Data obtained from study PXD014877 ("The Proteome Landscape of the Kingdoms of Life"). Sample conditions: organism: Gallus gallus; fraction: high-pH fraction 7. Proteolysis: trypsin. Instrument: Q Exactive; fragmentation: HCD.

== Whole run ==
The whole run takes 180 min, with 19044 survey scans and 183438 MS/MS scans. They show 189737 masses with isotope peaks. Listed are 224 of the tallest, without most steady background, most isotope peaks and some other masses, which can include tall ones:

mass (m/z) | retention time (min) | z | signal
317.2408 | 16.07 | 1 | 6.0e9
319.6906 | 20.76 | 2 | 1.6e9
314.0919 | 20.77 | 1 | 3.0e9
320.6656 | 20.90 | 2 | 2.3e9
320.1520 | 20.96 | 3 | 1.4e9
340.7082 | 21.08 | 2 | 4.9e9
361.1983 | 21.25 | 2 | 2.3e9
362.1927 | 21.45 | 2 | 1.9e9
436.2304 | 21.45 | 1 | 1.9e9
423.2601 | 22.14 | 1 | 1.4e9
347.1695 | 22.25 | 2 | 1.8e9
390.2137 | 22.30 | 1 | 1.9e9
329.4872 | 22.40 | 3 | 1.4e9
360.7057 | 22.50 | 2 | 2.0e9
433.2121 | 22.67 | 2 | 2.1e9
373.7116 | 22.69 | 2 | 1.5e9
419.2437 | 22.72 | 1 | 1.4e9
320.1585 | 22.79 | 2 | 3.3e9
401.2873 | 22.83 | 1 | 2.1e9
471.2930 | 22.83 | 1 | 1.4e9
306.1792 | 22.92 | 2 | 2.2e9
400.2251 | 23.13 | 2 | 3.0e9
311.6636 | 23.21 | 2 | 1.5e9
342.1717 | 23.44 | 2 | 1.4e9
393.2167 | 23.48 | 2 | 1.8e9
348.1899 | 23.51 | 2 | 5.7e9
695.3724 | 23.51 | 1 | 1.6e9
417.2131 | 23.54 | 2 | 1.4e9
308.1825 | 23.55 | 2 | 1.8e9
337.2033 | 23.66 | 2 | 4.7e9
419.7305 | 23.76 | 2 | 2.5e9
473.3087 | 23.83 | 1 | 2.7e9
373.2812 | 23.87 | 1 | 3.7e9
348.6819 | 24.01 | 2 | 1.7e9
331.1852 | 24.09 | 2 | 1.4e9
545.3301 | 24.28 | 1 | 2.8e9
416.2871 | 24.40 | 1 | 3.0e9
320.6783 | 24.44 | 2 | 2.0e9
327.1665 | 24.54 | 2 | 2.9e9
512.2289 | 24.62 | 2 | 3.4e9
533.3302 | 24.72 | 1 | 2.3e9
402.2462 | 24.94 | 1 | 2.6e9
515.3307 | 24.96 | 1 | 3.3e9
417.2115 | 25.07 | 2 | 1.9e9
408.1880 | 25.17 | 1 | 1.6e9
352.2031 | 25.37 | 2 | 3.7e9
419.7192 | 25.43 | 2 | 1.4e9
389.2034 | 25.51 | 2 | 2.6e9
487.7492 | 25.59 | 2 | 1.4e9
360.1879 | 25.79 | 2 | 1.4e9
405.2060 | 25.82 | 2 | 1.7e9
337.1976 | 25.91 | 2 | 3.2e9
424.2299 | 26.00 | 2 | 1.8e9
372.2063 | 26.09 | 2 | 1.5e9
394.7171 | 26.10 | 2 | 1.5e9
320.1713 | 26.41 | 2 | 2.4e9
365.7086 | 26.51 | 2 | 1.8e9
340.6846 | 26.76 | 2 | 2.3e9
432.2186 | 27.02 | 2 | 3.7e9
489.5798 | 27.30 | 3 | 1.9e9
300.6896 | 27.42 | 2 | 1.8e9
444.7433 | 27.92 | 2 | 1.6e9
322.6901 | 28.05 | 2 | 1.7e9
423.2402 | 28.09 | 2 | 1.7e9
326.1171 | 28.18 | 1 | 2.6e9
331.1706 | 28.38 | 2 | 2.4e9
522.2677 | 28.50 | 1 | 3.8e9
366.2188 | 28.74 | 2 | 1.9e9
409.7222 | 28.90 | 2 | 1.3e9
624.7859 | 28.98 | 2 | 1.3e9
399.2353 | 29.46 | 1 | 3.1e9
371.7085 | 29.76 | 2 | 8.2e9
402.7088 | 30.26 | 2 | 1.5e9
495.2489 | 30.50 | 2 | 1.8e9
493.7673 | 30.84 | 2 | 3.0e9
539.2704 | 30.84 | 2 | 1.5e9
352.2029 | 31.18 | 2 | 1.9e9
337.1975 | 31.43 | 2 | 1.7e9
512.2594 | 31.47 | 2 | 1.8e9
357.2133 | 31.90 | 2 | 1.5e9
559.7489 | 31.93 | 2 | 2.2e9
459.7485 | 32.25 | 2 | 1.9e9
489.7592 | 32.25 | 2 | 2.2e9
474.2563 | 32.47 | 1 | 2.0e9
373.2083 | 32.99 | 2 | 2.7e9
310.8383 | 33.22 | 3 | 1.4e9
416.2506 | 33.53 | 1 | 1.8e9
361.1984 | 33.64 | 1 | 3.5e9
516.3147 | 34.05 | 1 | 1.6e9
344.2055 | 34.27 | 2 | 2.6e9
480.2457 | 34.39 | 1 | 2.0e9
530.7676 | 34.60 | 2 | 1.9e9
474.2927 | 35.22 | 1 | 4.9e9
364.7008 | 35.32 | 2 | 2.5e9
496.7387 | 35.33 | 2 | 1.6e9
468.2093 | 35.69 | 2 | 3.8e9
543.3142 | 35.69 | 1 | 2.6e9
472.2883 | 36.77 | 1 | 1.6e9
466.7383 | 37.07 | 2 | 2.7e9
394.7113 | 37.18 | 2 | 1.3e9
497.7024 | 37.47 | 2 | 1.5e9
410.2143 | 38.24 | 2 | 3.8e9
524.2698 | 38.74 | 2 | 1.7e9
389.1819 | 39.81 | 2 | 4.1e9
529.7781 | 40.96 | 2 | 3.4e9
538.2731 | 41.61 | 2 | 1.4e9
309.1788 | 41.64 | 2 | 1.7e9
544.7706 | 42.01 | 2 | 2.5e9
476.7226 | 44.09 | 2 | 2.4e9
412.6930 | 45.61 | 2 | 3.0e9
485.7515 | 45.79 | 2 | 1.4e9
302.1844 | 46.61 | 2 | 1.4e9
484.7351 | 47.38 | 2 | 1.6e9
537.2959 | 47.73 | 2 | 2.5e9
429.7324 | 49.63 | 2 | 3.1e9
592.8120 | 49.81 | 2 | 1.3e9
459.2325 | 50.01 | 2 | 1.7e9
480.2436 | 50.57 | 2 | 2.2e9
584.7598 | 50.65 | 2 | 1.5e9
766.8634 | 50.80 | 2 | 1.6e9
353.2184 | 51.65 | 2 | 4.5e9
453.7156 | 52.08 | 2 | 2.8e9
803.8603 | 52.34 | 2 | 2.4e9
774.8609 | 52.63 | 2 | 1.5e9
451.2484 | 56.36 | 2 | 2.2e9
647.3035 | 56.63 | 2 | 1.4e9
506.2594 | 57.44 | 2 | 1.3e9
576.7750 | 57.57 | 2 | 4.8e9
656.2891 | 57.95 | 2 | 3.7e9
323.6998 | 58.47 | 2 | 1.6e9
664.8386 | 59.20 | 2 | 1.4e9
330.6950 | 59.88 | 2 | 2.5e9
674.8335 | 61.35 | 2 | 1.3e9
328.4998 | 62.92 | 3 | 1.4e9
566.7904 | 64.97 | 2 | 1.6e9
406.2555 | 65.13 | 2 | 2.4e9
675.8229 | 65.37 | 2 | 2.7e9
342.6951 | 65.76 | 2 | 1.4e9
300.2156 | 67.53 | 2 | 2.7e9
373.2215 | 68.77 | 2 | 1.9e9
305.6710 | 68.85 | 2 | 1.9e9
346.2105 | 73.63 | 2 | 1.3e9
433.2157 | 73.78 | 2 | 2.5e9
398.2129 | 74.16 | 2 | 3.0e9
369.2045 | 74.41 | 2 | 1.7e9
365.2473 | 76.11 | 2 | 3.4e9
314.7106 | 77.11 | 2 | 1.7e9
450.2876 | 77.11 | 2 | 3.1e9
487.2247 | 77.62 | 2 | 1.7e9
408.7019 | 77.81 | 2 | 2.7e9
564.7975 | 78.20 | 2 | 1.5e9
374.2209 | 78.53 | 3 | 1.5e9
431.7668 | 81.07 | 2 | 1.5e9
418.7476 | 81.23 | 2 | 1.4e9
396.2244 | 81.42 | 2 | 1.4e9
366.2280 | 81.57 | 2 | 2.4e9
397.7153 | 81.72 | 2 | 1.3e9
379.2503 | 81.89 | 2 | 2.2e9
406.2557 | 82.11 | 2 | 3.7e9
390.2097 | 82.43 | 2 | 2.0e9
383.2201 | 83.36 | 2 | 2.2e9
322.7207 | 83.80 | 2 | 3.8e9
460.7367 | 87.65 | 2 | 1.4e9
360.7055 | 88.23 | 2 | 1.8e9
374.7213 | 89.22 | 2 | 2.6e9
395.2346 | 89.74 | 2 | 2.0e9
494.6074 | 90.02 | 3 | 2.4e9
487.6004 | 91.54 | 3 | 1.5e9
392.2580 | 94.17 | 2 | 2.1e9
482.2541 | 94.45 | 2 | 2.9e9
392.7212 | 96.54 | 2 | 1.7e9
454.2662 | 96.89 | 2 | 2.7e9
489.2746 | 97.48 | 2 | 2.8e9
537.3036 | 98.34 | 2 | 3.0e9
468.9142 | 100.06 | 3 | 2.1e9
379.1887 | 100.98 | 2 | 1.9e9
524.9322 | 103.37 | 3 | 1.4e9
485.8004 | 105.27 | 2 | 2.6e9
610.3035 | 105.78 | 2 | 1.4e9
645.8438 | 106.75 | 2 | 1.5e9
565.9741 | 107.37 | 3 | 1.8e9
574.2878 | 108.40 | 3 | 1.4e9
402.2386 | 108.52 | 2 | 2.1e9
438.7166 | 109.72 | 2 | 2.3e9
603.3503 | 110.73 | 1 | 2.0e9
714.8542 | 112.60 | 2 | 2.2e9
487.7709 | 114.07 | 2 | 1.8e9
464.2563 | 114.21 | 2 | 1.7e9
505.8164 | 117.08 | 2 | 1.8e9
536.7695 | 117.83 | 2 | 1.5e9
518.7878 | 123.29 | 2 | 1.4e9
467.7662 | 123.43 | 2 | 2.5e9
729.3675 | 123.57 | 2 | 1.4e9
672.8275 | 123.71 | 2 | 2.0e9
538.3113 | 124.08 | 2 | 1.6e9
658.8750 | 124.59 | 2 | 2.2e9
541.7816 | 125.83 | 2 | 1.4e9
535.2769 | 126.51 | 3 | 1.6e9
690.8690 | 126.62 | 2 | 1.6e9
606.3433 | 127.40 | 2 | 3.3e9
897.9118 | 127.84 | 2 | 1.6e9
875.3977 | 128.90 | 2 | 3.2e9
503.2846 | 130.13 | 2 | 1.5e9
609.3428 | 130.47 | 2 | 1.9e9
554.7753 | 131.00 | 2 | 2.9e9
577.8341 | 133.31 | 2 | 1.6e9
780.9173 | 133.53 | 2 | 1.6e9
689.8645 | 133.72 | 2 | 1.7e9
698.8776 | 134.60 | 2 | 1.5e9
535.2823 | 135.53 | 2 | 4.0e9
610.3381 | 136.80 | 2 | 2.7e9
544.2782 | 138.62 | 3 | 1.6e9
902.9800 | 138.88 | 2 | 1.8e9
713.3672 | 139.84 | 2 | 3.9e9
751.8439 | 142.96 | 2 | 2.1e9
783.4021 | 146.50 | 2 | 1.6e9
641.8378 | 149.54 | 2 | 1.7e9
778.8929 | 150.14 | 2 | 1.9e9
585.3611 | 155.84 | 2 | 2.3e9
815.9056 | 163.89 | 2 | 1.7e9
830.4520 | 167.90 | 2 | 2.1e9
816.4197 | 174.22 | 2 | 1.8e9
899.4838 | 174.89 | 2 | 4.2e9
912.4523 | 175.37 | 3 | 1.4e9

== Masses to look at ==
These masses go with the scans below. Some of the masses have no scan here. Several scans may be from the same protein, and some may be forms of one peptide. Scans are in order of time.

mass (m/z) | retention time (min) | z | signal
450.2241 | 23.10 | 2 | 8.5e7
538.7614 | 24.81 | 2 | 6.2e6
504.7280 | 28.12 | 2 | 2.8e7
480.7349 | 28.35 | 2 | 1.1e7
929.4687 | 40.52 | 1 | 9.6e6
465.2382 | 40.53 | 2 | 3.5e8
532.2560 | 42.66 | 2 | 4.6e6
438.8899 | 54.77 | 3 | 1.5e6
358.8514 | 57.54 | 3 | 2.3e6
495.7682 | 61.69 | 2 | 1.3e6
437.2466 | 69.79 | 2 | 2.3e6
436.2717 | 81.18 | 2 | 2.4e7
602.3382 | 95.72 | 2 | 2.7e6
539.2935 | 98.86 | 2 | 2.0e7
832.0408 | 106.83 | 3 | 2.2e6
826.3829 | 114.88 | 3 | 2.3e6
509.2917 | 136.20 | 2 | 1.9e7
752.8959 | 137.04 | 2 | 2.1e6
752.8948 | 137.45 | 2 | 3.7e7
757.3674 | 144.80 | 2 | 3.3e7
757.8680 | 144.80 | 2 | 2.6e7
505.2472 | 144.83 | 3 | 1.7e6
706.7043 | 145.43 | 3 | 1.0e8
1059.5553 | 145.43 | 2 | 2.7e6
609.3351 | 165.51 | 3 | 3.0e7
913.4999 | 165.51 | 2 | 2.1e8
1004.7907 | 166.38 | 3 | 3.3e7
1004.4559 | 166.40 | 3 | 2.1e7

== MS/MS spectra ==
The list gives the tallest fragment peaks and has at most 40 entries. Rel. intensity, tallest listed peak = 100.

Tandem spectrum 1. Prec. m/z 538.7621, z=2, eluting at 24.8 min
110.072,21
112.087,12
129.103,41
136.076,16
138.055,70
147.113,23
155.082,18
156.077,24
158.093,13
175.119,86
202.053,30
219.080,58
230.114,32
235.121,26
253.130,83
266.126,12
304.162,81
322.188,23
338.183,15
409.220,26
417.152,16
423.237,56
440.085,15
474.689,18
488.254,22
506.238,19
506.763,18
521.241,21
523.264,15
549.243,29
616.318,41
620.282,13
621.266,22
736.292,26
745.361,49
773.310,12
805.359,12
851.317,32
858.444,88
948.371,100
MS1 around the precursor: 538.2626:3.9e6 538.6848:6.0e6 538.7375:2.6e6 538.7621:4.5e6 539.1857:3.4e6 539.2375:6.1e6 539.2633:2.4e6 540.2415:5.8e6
Top candidate: AM[+15.9949]LEQAQNR
Certainty: secure, 99%
Annotation:
imm R-17: 112.087
b2-64: 155.082
y1-17: 158.093
y1: 175.119
b2: 219.080
y4: 488.254
prec-64^2+: 506.763
y5: 616.318
y6: 745.361
y7: 858.444

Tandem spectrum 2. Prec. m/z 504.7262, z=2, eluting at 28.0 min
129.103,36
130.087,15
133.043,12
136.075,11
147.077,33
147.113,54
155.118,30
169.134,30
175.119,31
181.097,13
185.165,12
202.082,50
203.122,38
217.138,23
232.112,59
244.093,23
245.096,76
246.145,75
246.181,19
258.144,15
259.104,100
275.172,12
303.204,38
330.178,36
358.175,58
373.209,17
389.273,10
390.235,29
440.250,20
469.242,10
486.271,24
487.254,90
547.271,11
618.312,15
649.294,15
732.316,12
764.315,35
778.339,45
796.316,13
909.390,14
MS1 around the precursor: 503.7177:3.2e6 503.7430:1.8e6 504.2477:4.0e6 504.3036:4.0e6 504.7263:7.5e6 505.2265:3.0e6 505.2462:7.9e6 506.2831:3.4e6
Top candidate: VMC[+57.0215]ASSPEK
Certainty: secure, 99%
Annotation:
y1-18: 129.103
y1-17: 130.087
imm C(cam): 133.043
y1: 147.113
a2: 203.122
y2-18: 258.144
y3: 373.209
y5: 547.271
y6: 618.312
y7: 778.339
y8: 909.390

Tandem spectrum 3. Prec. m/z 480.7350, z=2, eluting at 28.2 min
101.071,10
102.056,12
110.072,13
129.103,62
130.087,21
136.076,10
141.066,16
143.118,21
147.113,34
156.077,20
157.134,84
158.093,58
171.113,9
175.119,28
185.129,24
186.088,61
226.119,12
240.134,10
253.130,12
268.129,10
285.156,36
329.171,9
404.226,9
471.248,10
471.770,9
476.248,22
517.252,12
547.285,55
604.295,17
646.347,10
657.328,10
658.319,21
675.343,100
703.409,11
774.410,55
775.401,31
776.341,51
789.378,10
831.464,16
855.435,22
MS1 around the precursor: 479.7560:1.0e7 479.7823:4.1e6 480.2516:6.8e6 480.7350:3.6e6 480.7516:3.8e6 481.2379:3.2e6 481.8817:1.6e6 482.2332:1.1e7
Top candidate: ALGDSPADSK
Certainty: favoured, 80%
Annotation:
y1-18: 129.103
y1-17: 130.087
y1: 147.113
a2: 157.134
b2: 185.129
y6: 604.295
y8: 776.341

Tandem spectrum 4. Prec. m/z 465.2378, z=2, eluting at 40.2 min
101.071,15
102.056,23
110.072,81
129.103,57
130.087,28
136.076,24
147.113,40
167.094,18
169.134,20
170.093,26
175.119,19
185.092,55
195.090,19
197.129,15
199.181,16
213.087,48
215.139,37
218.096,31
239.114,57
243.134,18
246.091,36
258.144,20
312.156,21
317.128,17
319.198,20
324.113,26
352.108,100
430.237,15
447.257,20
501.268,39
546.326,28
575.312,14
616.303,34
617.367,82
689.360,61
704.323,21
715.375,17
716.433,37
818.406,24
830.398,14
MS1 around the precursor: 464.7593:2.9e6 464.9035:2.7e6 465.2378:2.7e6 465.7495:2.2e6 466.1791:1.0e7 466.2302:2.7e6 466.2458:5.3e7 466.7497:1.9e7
Top candidate: VDVGEASPR
Certainty: probable, 90%
Annotation:
imm E: 102.056
y1: 175.119
y4: 430.237
y6: 616.303
y7: 715.375
y8: 830.398

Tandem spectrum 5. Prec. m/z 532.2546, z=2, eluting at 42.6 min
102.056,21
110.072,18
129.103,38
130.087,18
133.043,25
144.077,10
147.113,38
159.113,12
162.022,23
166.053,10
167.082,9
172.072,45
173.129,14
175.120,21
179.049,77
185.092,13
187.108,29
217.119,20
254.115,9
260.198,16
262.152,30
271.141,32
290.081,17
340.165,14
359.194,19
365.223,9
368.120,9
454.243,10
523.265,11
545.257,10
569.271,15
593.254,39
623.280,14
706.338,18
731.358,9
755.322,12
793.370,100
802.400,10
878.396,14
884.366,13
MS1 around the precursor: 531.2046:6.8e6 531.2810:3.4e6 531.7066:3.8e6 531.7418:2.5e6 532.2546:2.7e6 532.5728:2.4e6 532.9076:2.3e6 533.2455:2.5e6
Top candidate: NGVSISEDSR
Certainty: secure, 99%
Annotation:
imm E: 102.056
a2: 144.077
b2: 172.072
y1: 175.120
b3-17: 254.115
y2: 262.152
b3: 271.141
b4-18: 340.165
y5: 593.254
y6: 706.338
y7: 793.370

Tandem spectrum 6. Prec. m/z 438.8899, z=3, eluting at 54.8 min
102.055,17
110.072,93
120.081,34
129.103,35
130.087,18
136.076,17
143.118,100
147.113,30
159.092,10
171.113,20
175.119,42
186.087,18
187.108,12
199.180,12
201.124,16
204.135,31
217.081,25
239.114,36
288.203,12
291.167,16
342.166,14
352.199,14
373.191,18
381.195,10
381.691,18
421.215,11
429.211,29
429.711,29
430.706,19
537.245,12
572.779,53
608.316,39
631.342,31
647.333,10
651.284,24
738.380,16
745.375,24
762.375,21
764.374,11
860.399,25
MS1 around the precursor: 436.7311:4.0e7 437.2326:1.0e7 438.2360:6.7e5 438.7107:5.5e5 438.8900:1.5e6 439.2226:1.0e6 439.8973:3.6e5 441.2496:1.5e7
Top candidate: AVGGAVDHGTAFGR
Certainty: probable, 90%
Annotation:
imm H: 110.072
imm F: 120.081
a2: 143.118
b2: 171.113
y1: 175.119
int GGA: 186.087
y7^2+: 373.191
y8^2+: 430.706
y12^2+: 572.779
y6: 608.316
y7: 745.375
b9: 764.374
y8: 860.399

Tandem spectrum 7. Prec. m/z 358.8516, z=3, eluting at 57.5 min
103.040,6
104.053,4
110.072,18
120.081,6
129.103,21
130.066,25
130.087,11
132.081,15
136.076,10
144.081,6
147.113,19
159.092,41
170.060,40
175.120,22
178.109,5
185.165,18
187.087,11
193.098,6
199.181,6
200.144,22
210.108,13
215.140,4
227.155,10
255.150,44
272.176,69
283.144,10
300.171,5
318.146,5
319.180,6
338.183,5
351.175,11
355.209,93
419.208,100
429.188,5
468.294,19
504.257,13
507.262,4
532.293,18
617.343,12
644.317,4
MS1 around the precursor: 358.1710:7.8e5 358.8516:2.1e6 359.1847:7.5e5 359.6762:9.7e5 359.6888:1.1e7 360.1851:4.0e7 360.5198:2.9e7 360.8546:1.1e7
Top candidate: PGYLHC[+57.0215]LSK
Certainty: favoured, 75%
Annotation:
imm H: 110.072
y1-18: 129.103
y1-17: 130.087
imm Y: 136.076
y1: 147.113
b3: 318.146
y4: 507.262
y5: 644.317

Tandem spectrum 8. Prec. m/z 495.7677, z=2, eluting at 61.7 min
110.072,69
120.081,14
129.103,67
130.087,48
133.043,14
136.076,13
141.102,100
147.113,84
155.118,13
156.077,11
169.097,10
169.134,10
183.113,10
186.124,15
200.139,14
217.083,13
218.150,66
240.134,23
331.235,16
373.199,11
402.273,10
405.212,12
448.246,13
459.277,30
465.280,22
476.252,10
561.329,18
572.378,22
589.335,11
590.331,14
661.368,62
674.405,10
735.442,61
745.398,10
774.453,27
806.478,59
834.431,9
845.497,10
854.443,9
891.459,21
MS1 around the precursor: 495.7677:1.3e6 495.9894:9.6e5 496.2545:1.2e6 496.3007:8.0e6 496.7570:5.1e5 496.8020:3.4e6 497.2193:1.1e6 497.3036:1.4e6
Top candidate: VGC[+57.0215]IITAEK
Certainty: probable, 95%
Annotation:
a2: 129.103
y1-17: 130.087
imm C(cam): 133.043
y1: 147.113
y4: 448.246
y5: 561.329
y6: 674.405
y7: 834.431
y8: 891.459

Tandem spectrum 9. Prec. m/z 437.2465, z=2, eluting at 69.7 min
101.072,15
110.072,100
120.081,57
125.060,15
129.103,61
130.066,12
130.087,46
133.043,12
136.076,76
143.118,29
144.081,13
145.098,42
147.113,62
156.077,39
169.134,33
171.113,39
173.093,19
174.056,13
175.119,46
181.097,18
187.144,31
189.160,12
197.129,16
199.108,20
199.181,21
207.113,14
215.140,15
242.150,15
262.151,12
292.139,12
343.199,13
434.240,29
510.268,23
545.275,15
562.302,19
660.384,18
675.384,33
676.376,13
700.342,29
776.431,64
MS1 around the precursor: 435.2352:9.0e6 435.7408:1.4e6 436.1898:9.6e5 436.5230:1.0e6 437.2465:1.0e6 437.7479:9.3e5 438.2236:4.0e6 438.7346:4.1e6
Top candidate: PTIQWTK
Certainty: secure, 99%
Annotation:
imm Q: 101.072
y1-18: 129.103
y1-17: 130.087
y1: 147.113
a2: 171.113
b2-18: 181.097
b2: 199.108
int TIQ: 343.199
y3: 434.240
y4-17: 545.275
y4: 562.302
y5: 675.384
y6: 776.431

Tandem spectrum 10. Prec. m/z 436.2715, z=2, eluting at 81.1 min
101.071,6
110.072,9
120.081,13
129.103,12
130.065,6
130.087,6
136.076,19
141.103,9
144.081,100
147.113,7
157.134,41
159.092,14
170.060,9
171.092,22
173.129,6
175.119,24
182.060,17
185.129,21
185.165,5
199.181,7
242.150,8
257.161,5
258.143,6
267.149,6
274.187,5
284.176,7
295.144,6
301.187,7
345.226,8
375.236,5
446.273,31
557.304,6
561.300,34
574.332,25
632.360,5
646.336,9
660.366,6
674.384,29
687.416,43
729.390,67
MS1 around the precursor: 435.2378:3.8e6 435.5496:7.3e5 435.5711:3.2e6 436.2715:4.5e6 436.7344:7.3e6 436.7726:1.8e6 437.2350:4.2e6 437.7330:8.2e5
Top candidate: AILQASLR
Certainty: probable, 95%
Annotation:
imm Q: 101.071
a2: 157.134
y1: 175.119
b2: 185.129
y3: 375.236
y4: 446.273
y5-17: 557.304
y5: 574.332
y6: 687.416

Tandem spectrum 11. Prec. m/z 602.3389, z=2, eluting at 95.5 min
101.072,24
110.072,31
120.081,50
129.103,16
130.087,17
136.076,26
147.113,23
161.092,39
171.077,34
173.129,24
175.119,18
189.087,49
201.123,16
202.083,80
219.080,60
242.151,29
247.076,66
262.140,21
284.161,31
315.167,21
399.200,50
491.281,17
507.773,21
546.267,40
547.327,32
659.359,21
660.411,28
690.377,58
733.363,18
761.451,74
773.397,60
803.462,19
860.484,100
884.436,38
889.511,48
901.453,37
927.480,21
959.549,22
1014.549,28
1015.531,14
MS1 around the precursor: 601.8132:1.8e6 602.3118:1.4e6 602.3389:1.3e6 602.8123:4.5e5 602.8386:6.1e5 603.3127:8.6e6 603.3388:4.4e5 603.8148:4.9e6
Top candidate: SNLQTITTLGR
Certainty: secure, 99%
Annotation:
imm Q: 101.072
y1: 175.119
b2: 202.083
b3: 315.167
y6: 660.411
y7: 761.451
y8: 889.511
Looks chimeric with: TSLQNLFHDK, charge 2, m/z 601.81; its peaks: y1 147.113, b2 189.087, y2 262.140, y3 399.200, y4 546.267, y6 773.397, y7 901.453

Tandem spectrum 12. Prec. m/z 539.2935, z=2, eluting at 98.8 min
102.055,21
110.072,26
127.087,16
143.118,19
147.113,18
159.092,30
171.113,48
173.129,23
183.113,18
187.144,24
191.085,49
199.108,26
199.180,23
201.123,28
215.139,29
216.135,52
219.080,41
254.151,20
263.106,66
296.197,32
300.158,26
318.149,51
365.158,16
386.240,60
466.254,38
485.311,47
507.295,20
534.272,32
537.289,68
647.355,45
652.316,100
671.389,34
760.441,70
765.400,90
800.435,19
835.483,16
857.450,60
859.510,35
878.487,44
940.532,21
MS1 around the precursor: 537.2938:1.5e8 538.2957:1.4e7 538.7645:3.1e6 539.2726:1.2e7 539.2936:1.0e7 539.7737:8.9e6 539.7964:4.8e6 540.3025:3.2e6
Top candidate: M[+15.9949]AVLLC[+57.0215]NLK
Certainty: secure, 99%
Annotation:
y1: 147.113
a2: 191.085
b2: 219.080
b3-64: 254.151
b3: 318.149
prec-64^2+: 507.295
y4: 534.272
y5: 647.355
y6: 760.441
y7: 859.510

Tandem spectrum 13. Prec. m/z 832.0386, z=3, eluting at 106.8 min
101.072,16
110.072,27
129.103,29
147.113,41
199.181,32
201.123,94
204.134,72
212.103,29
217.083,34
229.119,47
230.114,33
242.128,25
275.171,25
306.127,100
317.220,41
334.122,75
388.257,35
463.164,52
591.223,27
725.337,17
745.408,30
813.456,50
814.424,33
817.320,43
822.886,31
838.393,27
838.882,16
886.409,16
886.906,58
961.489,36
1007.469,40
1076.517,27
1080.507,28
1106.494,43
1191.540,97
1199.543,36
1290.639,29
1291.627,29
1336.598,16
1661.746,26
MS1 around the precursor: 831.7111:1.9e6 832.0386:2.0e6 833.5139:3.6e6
Top candidate: M[+15.9949]WEQIQPDLHTNDQC[+57.0215]VATYK at M+1
Certainty: uncertain, 55%
Runners-up: M[+15.9949]WEQIQ[+0.9840]PDLHTNDQC[+57.0215]VATYK, outside chance, 30%
The extra dalton could be deamidation or an isotope peak.
Annotation for the first candidate:
imm Q: 101.072
imm H: 110.072
y1-18: 129.103
y1: 147.113
a2: 306.127
b2: 334.122
b3: 463.164
b4: 591.223
y12^2+: 725.337
y15-18^2+: 886.409
y15-17^2+: 886.906
y17-17^2+: 1007.469
y18^2+: 1080.507
y10: 1199.543
y11: 1336.598
y14: 1661.746

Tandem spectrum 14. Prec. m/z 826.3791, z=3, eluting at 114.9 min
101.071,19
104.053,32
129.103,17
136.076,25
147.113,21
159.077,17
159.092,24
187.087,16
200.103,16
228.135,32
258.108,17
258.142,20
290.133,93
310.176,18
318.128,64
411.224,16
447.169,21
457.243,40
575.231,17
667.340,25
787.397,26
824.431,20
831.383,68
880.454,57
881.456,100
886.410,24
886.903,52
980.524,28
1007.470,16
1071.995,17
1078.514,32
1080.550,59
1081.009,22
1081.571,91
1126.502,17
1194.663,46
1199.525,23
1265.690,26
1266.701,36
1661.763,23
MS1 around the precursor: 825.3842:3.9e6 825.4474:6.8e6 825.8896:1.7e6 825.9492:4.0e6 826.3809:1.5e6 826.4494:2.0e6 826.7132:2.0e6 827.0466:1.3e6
Top candidate: MWEQIQPDLHTNDQC[+57.0215]VATYK
Certainty: probable, 90%
Annotation:
imm Q: 101.071
imm M: 104.053
y1-18: 129.103
imm Y: 136.076
y1: 147.113
imm W: 159.092
int EQ: 258.108
a2: 290.133
y2: 310.176
b2: 318.128
y3: 411.224
b3: 447.169
b4: 575.231
y14^2+: 831.383
y15-18^2+: 886.410
y15-17^2+: 886.903
y17-17^2+: 1007.470
y18-17^2+: 1071.995
y10: 1199.525
y14: 1661.763

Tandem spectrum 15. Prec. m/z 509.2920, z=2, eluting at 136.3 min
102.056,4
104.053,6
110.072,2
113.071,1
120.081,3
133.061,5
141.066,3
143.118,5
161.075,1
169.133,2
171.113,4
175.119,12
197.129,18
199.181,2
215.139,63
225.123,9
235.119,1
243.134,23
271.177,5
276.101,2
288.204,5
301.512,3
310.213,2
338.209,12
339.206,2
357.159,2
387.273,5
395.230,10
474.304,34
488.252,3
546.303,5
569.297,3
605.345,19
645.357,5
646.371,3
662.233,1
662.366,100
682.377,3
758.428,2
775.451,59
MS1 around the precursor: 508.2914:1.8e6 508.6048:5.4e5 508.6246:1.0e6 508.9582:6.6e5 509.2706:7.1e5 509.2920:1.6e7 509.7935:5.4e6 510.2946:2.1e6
Top candidate: ELLGMSVLR
Certainty: secure, 99%
Annotation:
a1: 102.056
imm M: 104.053
int LG-28: 143.118
int LG: 171.113
y1: 175.119
a2: 215.139
b2-18: 225.123
b2: 243.134
y2-17: 271.177
int GMS: 276.101
y2: 288.204
b3-18: 338.209
y3: 387.273
b4-18: 395.230
y4: 474.304
y5: 605.345
y6: 662.366
y7-17: 758.428
y7: 775.451

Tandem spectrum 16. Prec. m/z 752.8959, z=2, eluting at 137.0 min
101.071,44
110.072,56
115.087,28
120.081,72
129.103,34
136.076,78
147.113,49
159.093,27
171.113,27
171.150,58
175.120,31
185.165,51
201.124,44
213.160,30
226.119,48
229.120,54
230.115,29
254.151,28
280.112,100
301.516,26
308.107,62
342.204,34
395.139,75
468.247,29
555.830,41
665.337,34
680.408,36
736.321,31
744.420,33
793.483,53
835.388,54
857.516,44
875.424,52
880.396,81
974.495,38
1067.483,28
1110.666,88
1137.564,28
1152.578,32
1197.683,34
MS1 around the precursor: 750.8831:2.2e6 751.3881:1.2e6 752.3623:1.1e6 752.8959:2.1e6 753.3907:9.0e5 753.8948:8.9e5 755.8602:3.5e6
Top candidate: C[+57.0215]FSPGVIEIQNIK
Certainty: probable, 90%
Annotation:
imm Q: 101.071
imm F: 120.081
y1-18: 129.103
y1: 147.113
int PGV: 254.151
a2: 280.112
b2: 308.107
int VIE: 342.204
b3: 395.139
y10^2+: 555.830
y6: 744.420
y7: 857.516
y11: 1197.683

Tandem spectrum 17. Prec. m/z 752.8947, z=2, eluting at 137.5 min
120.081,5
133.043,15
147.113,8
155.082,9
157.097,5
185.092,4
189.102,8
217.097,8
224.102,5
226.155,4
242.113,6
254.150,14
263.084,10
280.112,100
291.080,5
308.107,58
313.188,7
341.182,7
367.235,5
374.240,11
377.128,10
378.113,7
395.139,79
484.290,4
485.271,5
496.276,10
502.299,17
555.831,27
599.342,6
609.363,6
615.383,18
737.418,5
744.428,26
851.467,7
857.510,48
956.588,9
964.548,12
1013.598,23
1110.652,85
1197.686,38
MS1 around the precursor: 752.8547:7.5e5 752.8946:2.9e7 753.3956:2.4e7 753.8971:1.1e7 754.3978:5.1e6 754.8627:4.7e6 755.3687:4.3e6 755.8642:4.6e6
Same precursor as scan 16. The peaks in common include that scan's b2, b3, y1, y6, y7, y10^2+ and y11.
Top candidate: C[+57.0215]FSPGVIEIQNIK
Certainty: secure, 99%
Annotation:
imm F: 120.081
a1: 133.043
y1: 147.113
int PG: 155.082
int GV: 157.097
int SP: 185.092
int SPG-18: 224.102
int SPG: 242.113
int PGV: 254.150
a2: 280.112
b2: 308.107
int SPGV: 341.182
int PGVI: 367.235
y3: 374.240
b3-18: 377.128
b3: 395.139
y4-18: 484.290
y4-17: 485.271
int PGVIE: 496.276
y4: 502.299
y10^2+: 555.831
y11^2+: 599.342
int PGVIEI: 609.363
y5: 615.383
y6: 744.428
y7: 857.510
y9: 1013.598
y10: 1110.652
y11: 1197.686

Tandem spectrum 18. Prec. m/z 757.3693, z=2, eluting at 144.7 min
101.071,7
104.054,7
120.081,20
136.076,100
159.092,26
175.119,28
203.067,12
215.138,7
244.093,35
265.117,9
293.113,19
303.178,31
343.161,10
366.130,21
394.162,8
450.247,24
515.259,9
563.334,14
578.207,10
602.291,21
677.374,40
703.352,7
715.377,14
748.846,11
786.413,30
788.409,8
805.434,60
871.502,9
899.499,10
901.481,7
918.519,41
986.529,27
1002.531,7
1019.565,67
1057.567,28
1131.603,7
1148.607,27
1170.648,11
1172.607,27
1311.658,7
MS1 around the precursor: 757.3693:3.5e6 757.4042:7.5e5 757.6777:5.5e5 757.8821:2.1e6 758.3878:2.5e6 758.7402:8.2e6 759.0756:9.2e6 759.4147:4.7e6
Top candidate: SDYETLQNLFQR
Certainty: secure, 99%
Annotation:
imm Q: 101.071
imm F: 120.081
imm Y: 136.076
y1: 175.119
b2: 203.067
int TL: 215.138
int YE-28: 265.117
int YE: 293.113
y2: 303.178
b3: 366.130
int YET: 394.162
y3: 450.247
y4: 563.334
b5-18: 578.207
y5: 677.374
y6-17: 788.409
y6: 805.434
y7: 918.519
y8-17: 1002.531
y8: 1019.565
y9: 1148.607

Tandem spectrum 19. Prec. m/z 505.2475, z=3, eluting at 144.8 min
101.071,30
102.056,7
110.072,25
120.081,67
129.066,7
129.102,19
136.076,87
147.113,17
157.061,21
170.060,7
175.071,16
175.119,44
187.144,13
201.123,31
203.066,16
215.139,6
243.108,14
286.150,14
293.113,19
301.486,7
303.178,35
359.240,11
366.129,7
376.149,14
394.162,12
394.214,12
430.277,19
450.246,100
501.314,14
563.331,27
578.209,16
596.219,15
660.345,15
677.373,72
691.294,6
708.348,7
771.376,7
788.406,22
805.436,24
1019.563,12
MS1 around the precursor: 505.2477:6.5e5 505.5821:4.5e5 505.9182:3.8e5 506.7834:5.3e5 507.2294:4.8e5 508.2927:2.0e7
The same neutral mass as scan 18, at another charge and at about the same time. Shared peaks include that scan's b3, y1, y2, y3, y4, y5, y6 and y8.
Top candidate: SDYETLQNLFQR
Certainty: secure, 99%
Annotation:
imm Q: 101.071
imm E: 102.056
imm F: 120.081
imm Y: 136.076
a2: 175.071
y1: 175.119
int TL-28: 187.144
b2: 203.066
int TL: 215.139
int QN: 243.108
y2-17: 286.150
int YE: 293.113
y2: 303.178
b3: 366.129
int YET-18: 376.149
int YET: 394.162
y3: 450.246
y4: 563.331
b5-18: 578.209
b5: 596.219
y5-17: 660.345
y5: 677.373
b6-18: 691.294
y6-17: 788.406
y6: 805.436
y8: 1019.563

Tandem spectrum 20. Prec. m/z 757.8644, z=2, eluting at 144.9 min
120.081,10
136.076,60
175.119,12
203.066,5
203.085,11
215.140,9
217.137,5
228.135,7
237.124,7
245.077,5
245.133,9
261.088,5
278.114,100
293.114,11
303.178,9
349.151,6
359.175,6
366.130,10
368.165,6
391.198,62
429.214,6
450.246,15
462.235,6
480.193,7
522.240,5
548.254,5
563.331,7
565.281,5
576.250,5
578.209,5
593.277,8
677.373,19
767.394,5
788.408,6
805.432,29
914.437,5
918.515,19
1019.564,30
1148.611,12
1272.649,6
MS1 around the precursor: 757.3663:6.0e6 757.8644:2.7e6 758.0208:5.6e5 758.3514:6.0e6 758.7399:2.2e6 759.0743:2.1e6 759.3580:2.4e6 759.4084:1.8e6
Top candidate: SDYETLQNLFQR at M+1
Certainty: probable, 90%
Annotation:
imm F: 120.081
imm Y: 136.076
y1: 175.119
b2: 203.066
int TL: 215.140
int NL: 228.135
int YE: 293.114
y2: 303.178
b3: 366.130
y3: 450.246
y4: 563.331
b5-18: 578.209
y5: 677.373
y6-17: 788.408
y6: 805.432
y7: 918.515
y8: 1019.564
y9: 1148.611

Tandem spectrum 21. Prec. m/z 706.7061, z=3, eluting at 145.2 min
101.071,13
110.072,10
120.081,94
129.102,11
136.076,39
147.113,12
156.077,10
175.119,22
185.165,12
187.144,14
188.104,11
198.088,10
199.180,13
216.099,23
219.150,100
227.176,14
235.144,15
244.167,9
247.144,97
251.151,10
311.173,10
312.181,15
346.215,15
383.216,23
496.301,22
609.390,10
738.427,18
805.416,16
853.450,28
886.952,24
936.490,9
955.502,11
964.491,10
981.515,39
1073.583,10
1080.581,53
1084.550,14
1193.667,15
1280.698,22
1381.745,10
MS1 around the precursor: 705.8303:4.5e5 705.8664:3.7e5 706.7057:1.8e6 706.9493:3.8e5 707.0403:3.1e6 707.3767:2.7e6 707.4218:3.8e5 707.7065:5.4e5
Top candidate: VFVYNNTSIVQDEILAHR
Certainty: secure, 99%
Annotation:
imm Q: 101.071
imm H: 110.072
imm F: 120.081
imm Y: 136.076
y1: 175.119
int NT-28: 188.104
int NT-18: 198.088
int IL-28: 199.180
int NT: 216.099
a2: 219.150
int IL: 227.176
b2: 247.144
y2: 312.181
b3: 346.215
y3: 383.216
y4: 496.301
y5: 609.390
y6: 738.427
y14^2+: 805.416
y7: 853.450
y15^2+: 886.952
y16^2+: 936.490
y8-17: 964.491
y8: 981.515
y9: 1080.581
y10: 1193.667
y11: 1280.698
y12: 1381.745

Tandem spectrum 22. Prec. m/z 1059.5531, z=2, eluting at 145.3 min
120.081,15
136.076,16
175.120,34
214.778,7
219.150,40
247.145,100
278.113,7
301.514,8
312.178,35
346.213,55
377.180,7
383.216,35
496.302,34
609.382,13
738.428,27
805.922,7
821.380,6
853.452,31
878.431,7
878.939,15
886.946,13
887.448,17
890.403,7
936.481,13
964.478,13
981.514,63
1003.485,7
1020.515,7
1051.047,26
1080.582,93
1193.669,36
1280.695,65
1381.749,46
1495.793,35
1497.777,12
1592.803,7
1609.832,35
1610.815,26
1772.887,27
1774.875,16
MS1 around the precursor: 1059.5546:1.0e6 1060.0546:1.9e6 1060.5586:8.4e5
The same neutral mass as scan 21, in a different charge state and at about the same time. Shared peaks include that scan's y7, y8, y9, y10, y11, y12, y15^2+ and y16^2+.
Top candidate: VFVYNNTSIVQDEILAHR
Certainty: secure, 99%
Annotation:
imm F: 120.081
imm Y: 136.076
y1: 175.120
a2: 219.150
b2: 247.145
int YN: 278.113
y2: 312.178
b3: 346.213
int VYN: 377.180
y3: 383.216
y4: 496.302
y5: 609.382
y6: 738.428
b7-17: 821.380
y7: 853.452
y15-17^2+: 878.431
y15-17^2+ isotope: 878.939
y15^2+: 886.946
y15^2+ isotope: 887.448
y16^2+: 936.481
y8-17: 964.478
y8: 981.514
b9-18: 1020.515
prec-17^2+: 1051.047
y9: 1080.582
y10: 1193.669
y11: 1280.695
y12: 1381.749
y13: 1495.793
y14-17: 1592.803
y14: 1609.832
y15: 1772.887

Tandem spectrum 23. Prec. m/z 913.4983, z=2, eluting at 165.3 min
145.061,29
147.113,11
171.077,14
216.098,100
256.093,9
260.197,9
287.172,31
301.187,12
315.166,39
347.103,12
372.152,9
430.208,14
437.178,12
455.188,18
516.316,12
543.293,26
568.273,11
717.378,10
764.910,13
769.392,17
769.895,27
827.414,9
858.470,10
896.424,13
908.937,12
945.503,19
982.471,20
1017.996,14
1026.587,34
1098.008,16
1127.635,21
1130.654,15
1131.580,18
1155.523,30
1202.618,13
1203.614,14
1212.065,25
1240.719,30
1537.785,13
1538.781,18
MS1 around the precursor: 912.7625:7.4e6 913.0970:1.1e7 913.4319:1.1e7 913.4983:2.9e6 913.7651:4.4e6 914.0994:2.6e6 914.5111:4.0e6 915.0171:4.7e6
Top candidate: ENQTILTPLVSLDTPGK
Certainty: probable, 90%
Annotation:
y1: 147.113
a2: 216.098
y3: 301.187
b3: 372.152
b4-18: 455.188
b5-18: 568.273
y7: 717.378
y10: 1026.587
y11: 1127.635
y12: 1240.719

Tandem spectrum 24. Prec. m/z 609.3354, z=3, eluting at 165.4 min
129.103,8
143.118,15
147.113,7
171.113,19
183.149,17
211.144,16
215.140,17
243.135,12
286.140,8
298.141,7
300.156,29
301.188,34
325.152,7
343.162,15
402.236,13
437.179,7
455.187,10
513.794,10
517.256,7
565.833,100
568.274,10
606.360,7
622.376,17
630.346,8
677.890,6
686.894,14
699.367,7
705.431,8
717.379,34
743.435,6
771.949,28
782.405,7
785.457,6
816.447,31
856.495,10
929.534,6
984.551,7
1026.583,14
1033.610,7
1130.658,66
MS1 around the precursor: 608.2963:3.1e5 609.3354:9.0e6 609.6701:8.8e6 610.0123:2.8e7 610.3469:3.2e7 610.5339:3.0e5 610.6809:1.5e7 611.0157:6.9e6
The same neutral mass as scan 23, in a different charge state and at about the same time. Recurring here: scan 23's y1, y3, y7 and y10.
Top candidate: ENQTILTPLVSLDTPGK
Certainty: secure, 99%
Annotation:
y1-18: 129.103
y1: 147.113
y3: 301.188
y4: 402.236
b4-18: 455.187
y10^2+: 513.794
b5-18: 568.274
y6: 630.346
b6: 699.367
y7: 717.379
b7-18: 782.405
y8: 816.447
y9: 929.534
y10: 1026.583

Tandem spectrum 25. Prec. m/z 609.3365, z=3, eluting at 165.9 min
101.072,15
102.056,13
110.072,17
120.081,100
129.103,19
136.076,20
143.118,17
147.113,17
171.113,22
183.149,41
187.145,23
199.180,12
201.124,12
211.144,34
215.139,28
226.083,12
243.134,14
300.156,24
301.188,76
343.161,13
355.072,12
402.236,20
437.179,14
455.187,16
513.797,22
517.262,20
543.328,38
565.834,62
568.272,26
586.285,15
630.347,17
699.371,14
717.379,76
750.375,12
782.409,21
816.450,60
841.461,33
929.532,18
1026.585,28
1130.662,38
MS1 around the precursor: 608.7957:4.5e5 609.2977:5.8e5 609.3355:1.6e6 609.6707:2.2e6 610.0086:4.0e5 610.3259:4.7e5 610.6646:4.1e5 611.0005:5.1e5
Same precursor as scan 24. Shared peaks include that scan's y3, y4, y6, y7, y8, y9, y10 and y10^2+.
Top candidate: ENQTILTPLVSLDTPGK
Certainty: secure, 99%
Annotation:
imm Q: 101.072
a1: 102.056
y1-18: 129.103
y1: 147.113
int PL-28: 183.149
int TI-28: 187.145
int SL: 201.124
int PL: 211.144
int TI: 215.139
b2-18: 226.083
y3: 301.188
y4: 402.236
b4-18: 455.187
y10^2+: 513.797
y5: 517.262
b5-18: 568.272
b5: 586.285
y6: 630.347
b6: 699.371
y7: 717.379
b7-18: 782.409
y8: 816.450
y9: 929.532
y10: 1026.585

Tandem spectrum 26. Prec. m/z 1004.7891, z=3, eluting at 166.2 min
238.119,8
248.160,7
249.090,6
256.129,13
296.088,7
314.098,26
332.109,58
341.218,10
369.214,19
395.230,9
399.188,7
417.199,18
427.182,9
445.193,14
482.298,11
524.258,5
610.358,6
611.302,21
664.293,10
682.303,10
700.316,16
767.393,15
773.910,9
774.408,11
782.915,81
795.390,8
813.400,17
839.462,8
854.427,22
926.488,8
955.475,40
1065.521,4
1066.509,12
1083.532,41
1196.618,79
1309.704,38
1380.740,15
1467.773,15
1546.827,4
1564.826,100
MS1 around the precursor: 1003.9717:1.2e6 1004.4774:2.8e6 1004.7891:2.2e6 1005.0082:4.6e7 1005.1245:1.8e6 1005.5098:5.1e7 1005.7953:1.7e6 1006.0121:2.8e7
Top candidate: unknown

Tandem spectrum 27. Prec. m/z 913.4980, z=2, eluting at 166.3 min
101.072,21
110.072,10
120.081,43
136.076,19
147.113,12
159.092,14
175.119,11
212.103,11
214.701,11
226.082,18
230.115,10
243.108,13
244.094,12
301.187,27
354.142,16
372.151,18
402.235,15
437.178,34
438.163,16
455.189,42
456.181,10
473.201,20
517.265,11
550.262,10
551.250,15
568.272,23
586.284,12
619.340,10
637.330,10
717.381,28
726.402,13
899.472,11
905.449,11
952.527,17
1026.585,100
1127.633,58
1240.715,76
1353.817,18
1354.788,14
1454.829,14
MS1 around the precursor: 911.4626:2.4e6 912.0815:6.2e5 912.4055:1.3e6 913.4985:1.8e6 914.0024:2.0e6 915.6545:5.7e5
The same precursor as scan 23. Recurring here: scan 23's b3, y1, y3, y7, y10, y11 and y12.
Top candidate: ENQTILTPLVSLDTPGK
Certainty: secure, 99%
Annotation:
imm Q: 101.072
y1: 147.113
int QT-18: 212.103
b2-18: 226.082
int QT: 230.115
int NQ: 243.108
b2: 244.094
y3: 301.187
b3-18: 354.142
b3: 372.151
y4: 402.235
b4-18: 455.189
b4: 473.201
y5: 517.265
b5-18: 568.272
b5: 586.284
y7: 717.381
y10: 1026.585
y11: 1127.633
y12: 1240.715
y13: 1353.817
y14: 1454.829

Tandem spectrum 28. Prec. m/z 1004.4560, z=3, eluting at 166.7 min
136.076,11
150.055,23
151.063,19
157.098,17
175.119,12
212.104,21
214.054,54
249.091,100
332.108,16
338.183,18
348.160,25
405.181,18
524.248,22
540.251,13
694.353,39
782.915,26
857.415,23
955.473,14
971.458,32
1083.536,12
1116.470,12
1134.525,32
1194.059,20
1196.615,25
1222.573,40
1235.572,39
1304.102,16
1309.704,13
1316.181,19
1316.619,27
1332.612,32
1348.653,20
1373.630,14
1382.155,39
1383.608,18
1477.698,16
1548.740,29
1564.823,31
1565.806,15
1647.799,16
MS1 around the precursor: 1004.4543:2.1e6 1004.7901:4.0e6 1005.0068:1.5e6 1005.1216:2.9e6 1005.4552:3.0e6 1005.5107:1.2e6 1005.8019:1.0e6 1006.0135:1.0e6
Top candidate: TM[+15.9949]VGYGPEDNHFVAELTYNYGIGEYR
Certainty: secure, 99%
Annotation:
imm Y: 136.076
int VG: 157.098
y1: 175.119
b2: 249.091
y2: 338.183
b3: 348.160
b4: 405.181
y4: 524.248
y6: 694.353
y7: 857.415
y8: 971.458
y9: 1134.525
y20^2+: 1194.059
y21^2+: 1222.573
y10: 1235.572
y22^2+: 1304.102
y23^2+: 1332.612
y11: 1348.653
y24-17^2+: 1373.630
y24^2+: 1382.155
y12: 1477.698
y13: 1548.740
y14: 1647.799
Looks chimeric with: ESDLPSAILQTSGVSEFTK, charge 2, m/z 1005.01; its peaks: b3 332.108, y9 955.473, y10 1083.536, y11 1196.615, y12 1309.704, y15 1564.823

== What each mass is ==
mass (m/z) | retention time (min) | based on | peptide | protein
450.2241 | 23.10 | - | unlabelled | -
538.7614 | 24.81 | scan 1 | AM[+15.9949]LEQAQNR | CCDC94
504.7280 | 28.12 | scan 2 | VMC[+57.0215]ASSPEK | AIMP1
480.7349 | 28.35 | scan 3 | ALGDSPADSK (uncertain) | PTK7, if the peptide is right
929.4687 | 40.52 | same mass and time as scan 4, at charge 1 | VDVGEASPR | AIMP1
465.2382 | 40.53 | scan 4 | VDVGEASPR | AIMP1
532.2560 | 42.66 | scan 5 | NGVSISEDSR | PTK7
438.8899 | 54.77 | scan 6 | AVGGAVDHGTAFGR | GLOD4
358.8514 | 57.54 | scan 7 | PGYLHC[+57.0215]LSK (uncertain) | PTK7, if the peptide is right
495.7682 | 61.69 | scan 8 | VGC[+57.0215]IITAEK | AIMP1
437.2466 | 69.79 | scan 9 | PTIQWTK | PTK7
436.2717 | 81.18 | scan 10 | AILQASLR | AIMP1
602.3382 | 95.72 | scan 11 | SNLQTITTLGR | PTK7
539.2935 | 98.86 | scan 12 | M[+15.9949]AVLLC[+57.0215]NLK | AIMP1
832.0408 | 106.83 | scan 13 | M[+15.9949]WEQIQPDLHTNDQC[+57.0215]VATYK at M+1 (uncertain) | AIMP1
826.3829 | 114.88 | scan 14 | MWEQIQPDLHTNDQC[+57.0215]VATYK | AIMP1
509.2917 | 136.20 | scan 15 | ELLGMSVLR | GLOD4
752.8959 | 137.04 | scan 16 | C[+57.0215]FSPGVIEIQNIK | POLR1C
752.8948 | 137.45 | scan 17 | C[+57.0215]FSPGVIEIQNIK | POLR1C
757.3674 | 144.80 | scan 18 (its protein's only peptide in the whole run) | SDYETLQNLFQR | GGA2 (rests on one peptide)
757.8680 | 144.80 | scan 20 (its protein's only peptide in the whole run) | SDYETLQNLFQR at M+1 | GGA2 (rests on one peptide)
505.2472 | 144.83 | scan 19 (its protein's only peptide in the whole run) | SDYETLQNLFQR | GGA2 (rests on one peptide)
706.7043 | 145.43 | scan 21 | VFVYNNTSIVQDEILAHR | POLR1C
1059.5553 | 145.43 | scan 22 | VFVYNNTSIVQDEILAHR | POLR1C
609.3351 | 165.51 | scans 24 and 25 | ENQTILTPLVSLDTPGK | GLOD4
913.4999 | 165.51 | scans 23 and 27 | ENQTILTPLVSLDTPGK | GLOD4
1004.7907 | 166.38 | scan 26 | unlabelled | -
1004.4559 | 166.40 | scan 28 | TM[+15.9949]VGYGPEDNHFVAELTYNYGIGEYR | GLOD4

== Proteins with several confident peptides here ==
- Scans 2, 4, 8, 10, 12, 13 and 14: 6 peptides of Aminoacyl tRNA synthetase complex interacting multifunctional protein 1 (AIMP1, A0A8V0XU23). These scans cover residues 69-76, 188-196, 208-216, 235-243, 256-264 and 299-318 of its 341 residues.
- Scans 5, 9 and 11: 3 peptides of Inactive tyrosine-protein kinase 7 (PTK7, Q91048). These scans cover residues 429-438, 513-519 and 775-785 of its 1051 residues. Scans 3 and 7 may belong here too.
- Scans 6, 15, 23, 24, 25, 27 and 28: 4 peptides of Glyoxalase domain-containing protein 4 (GLOD4, A0A8V1AKQ0). These scans cover residues 25-33, 68-93, 200-213 and 233-249 of its 310 residues.
- Scans 16, 17, 21 and 22: 2 peptides of DNA-directed RNA polymerases I and III subunit RPAC1 (POLR1C, A0A8V0XYP2). These scans cover residues 92-109 and 256-268 of its 367 residues.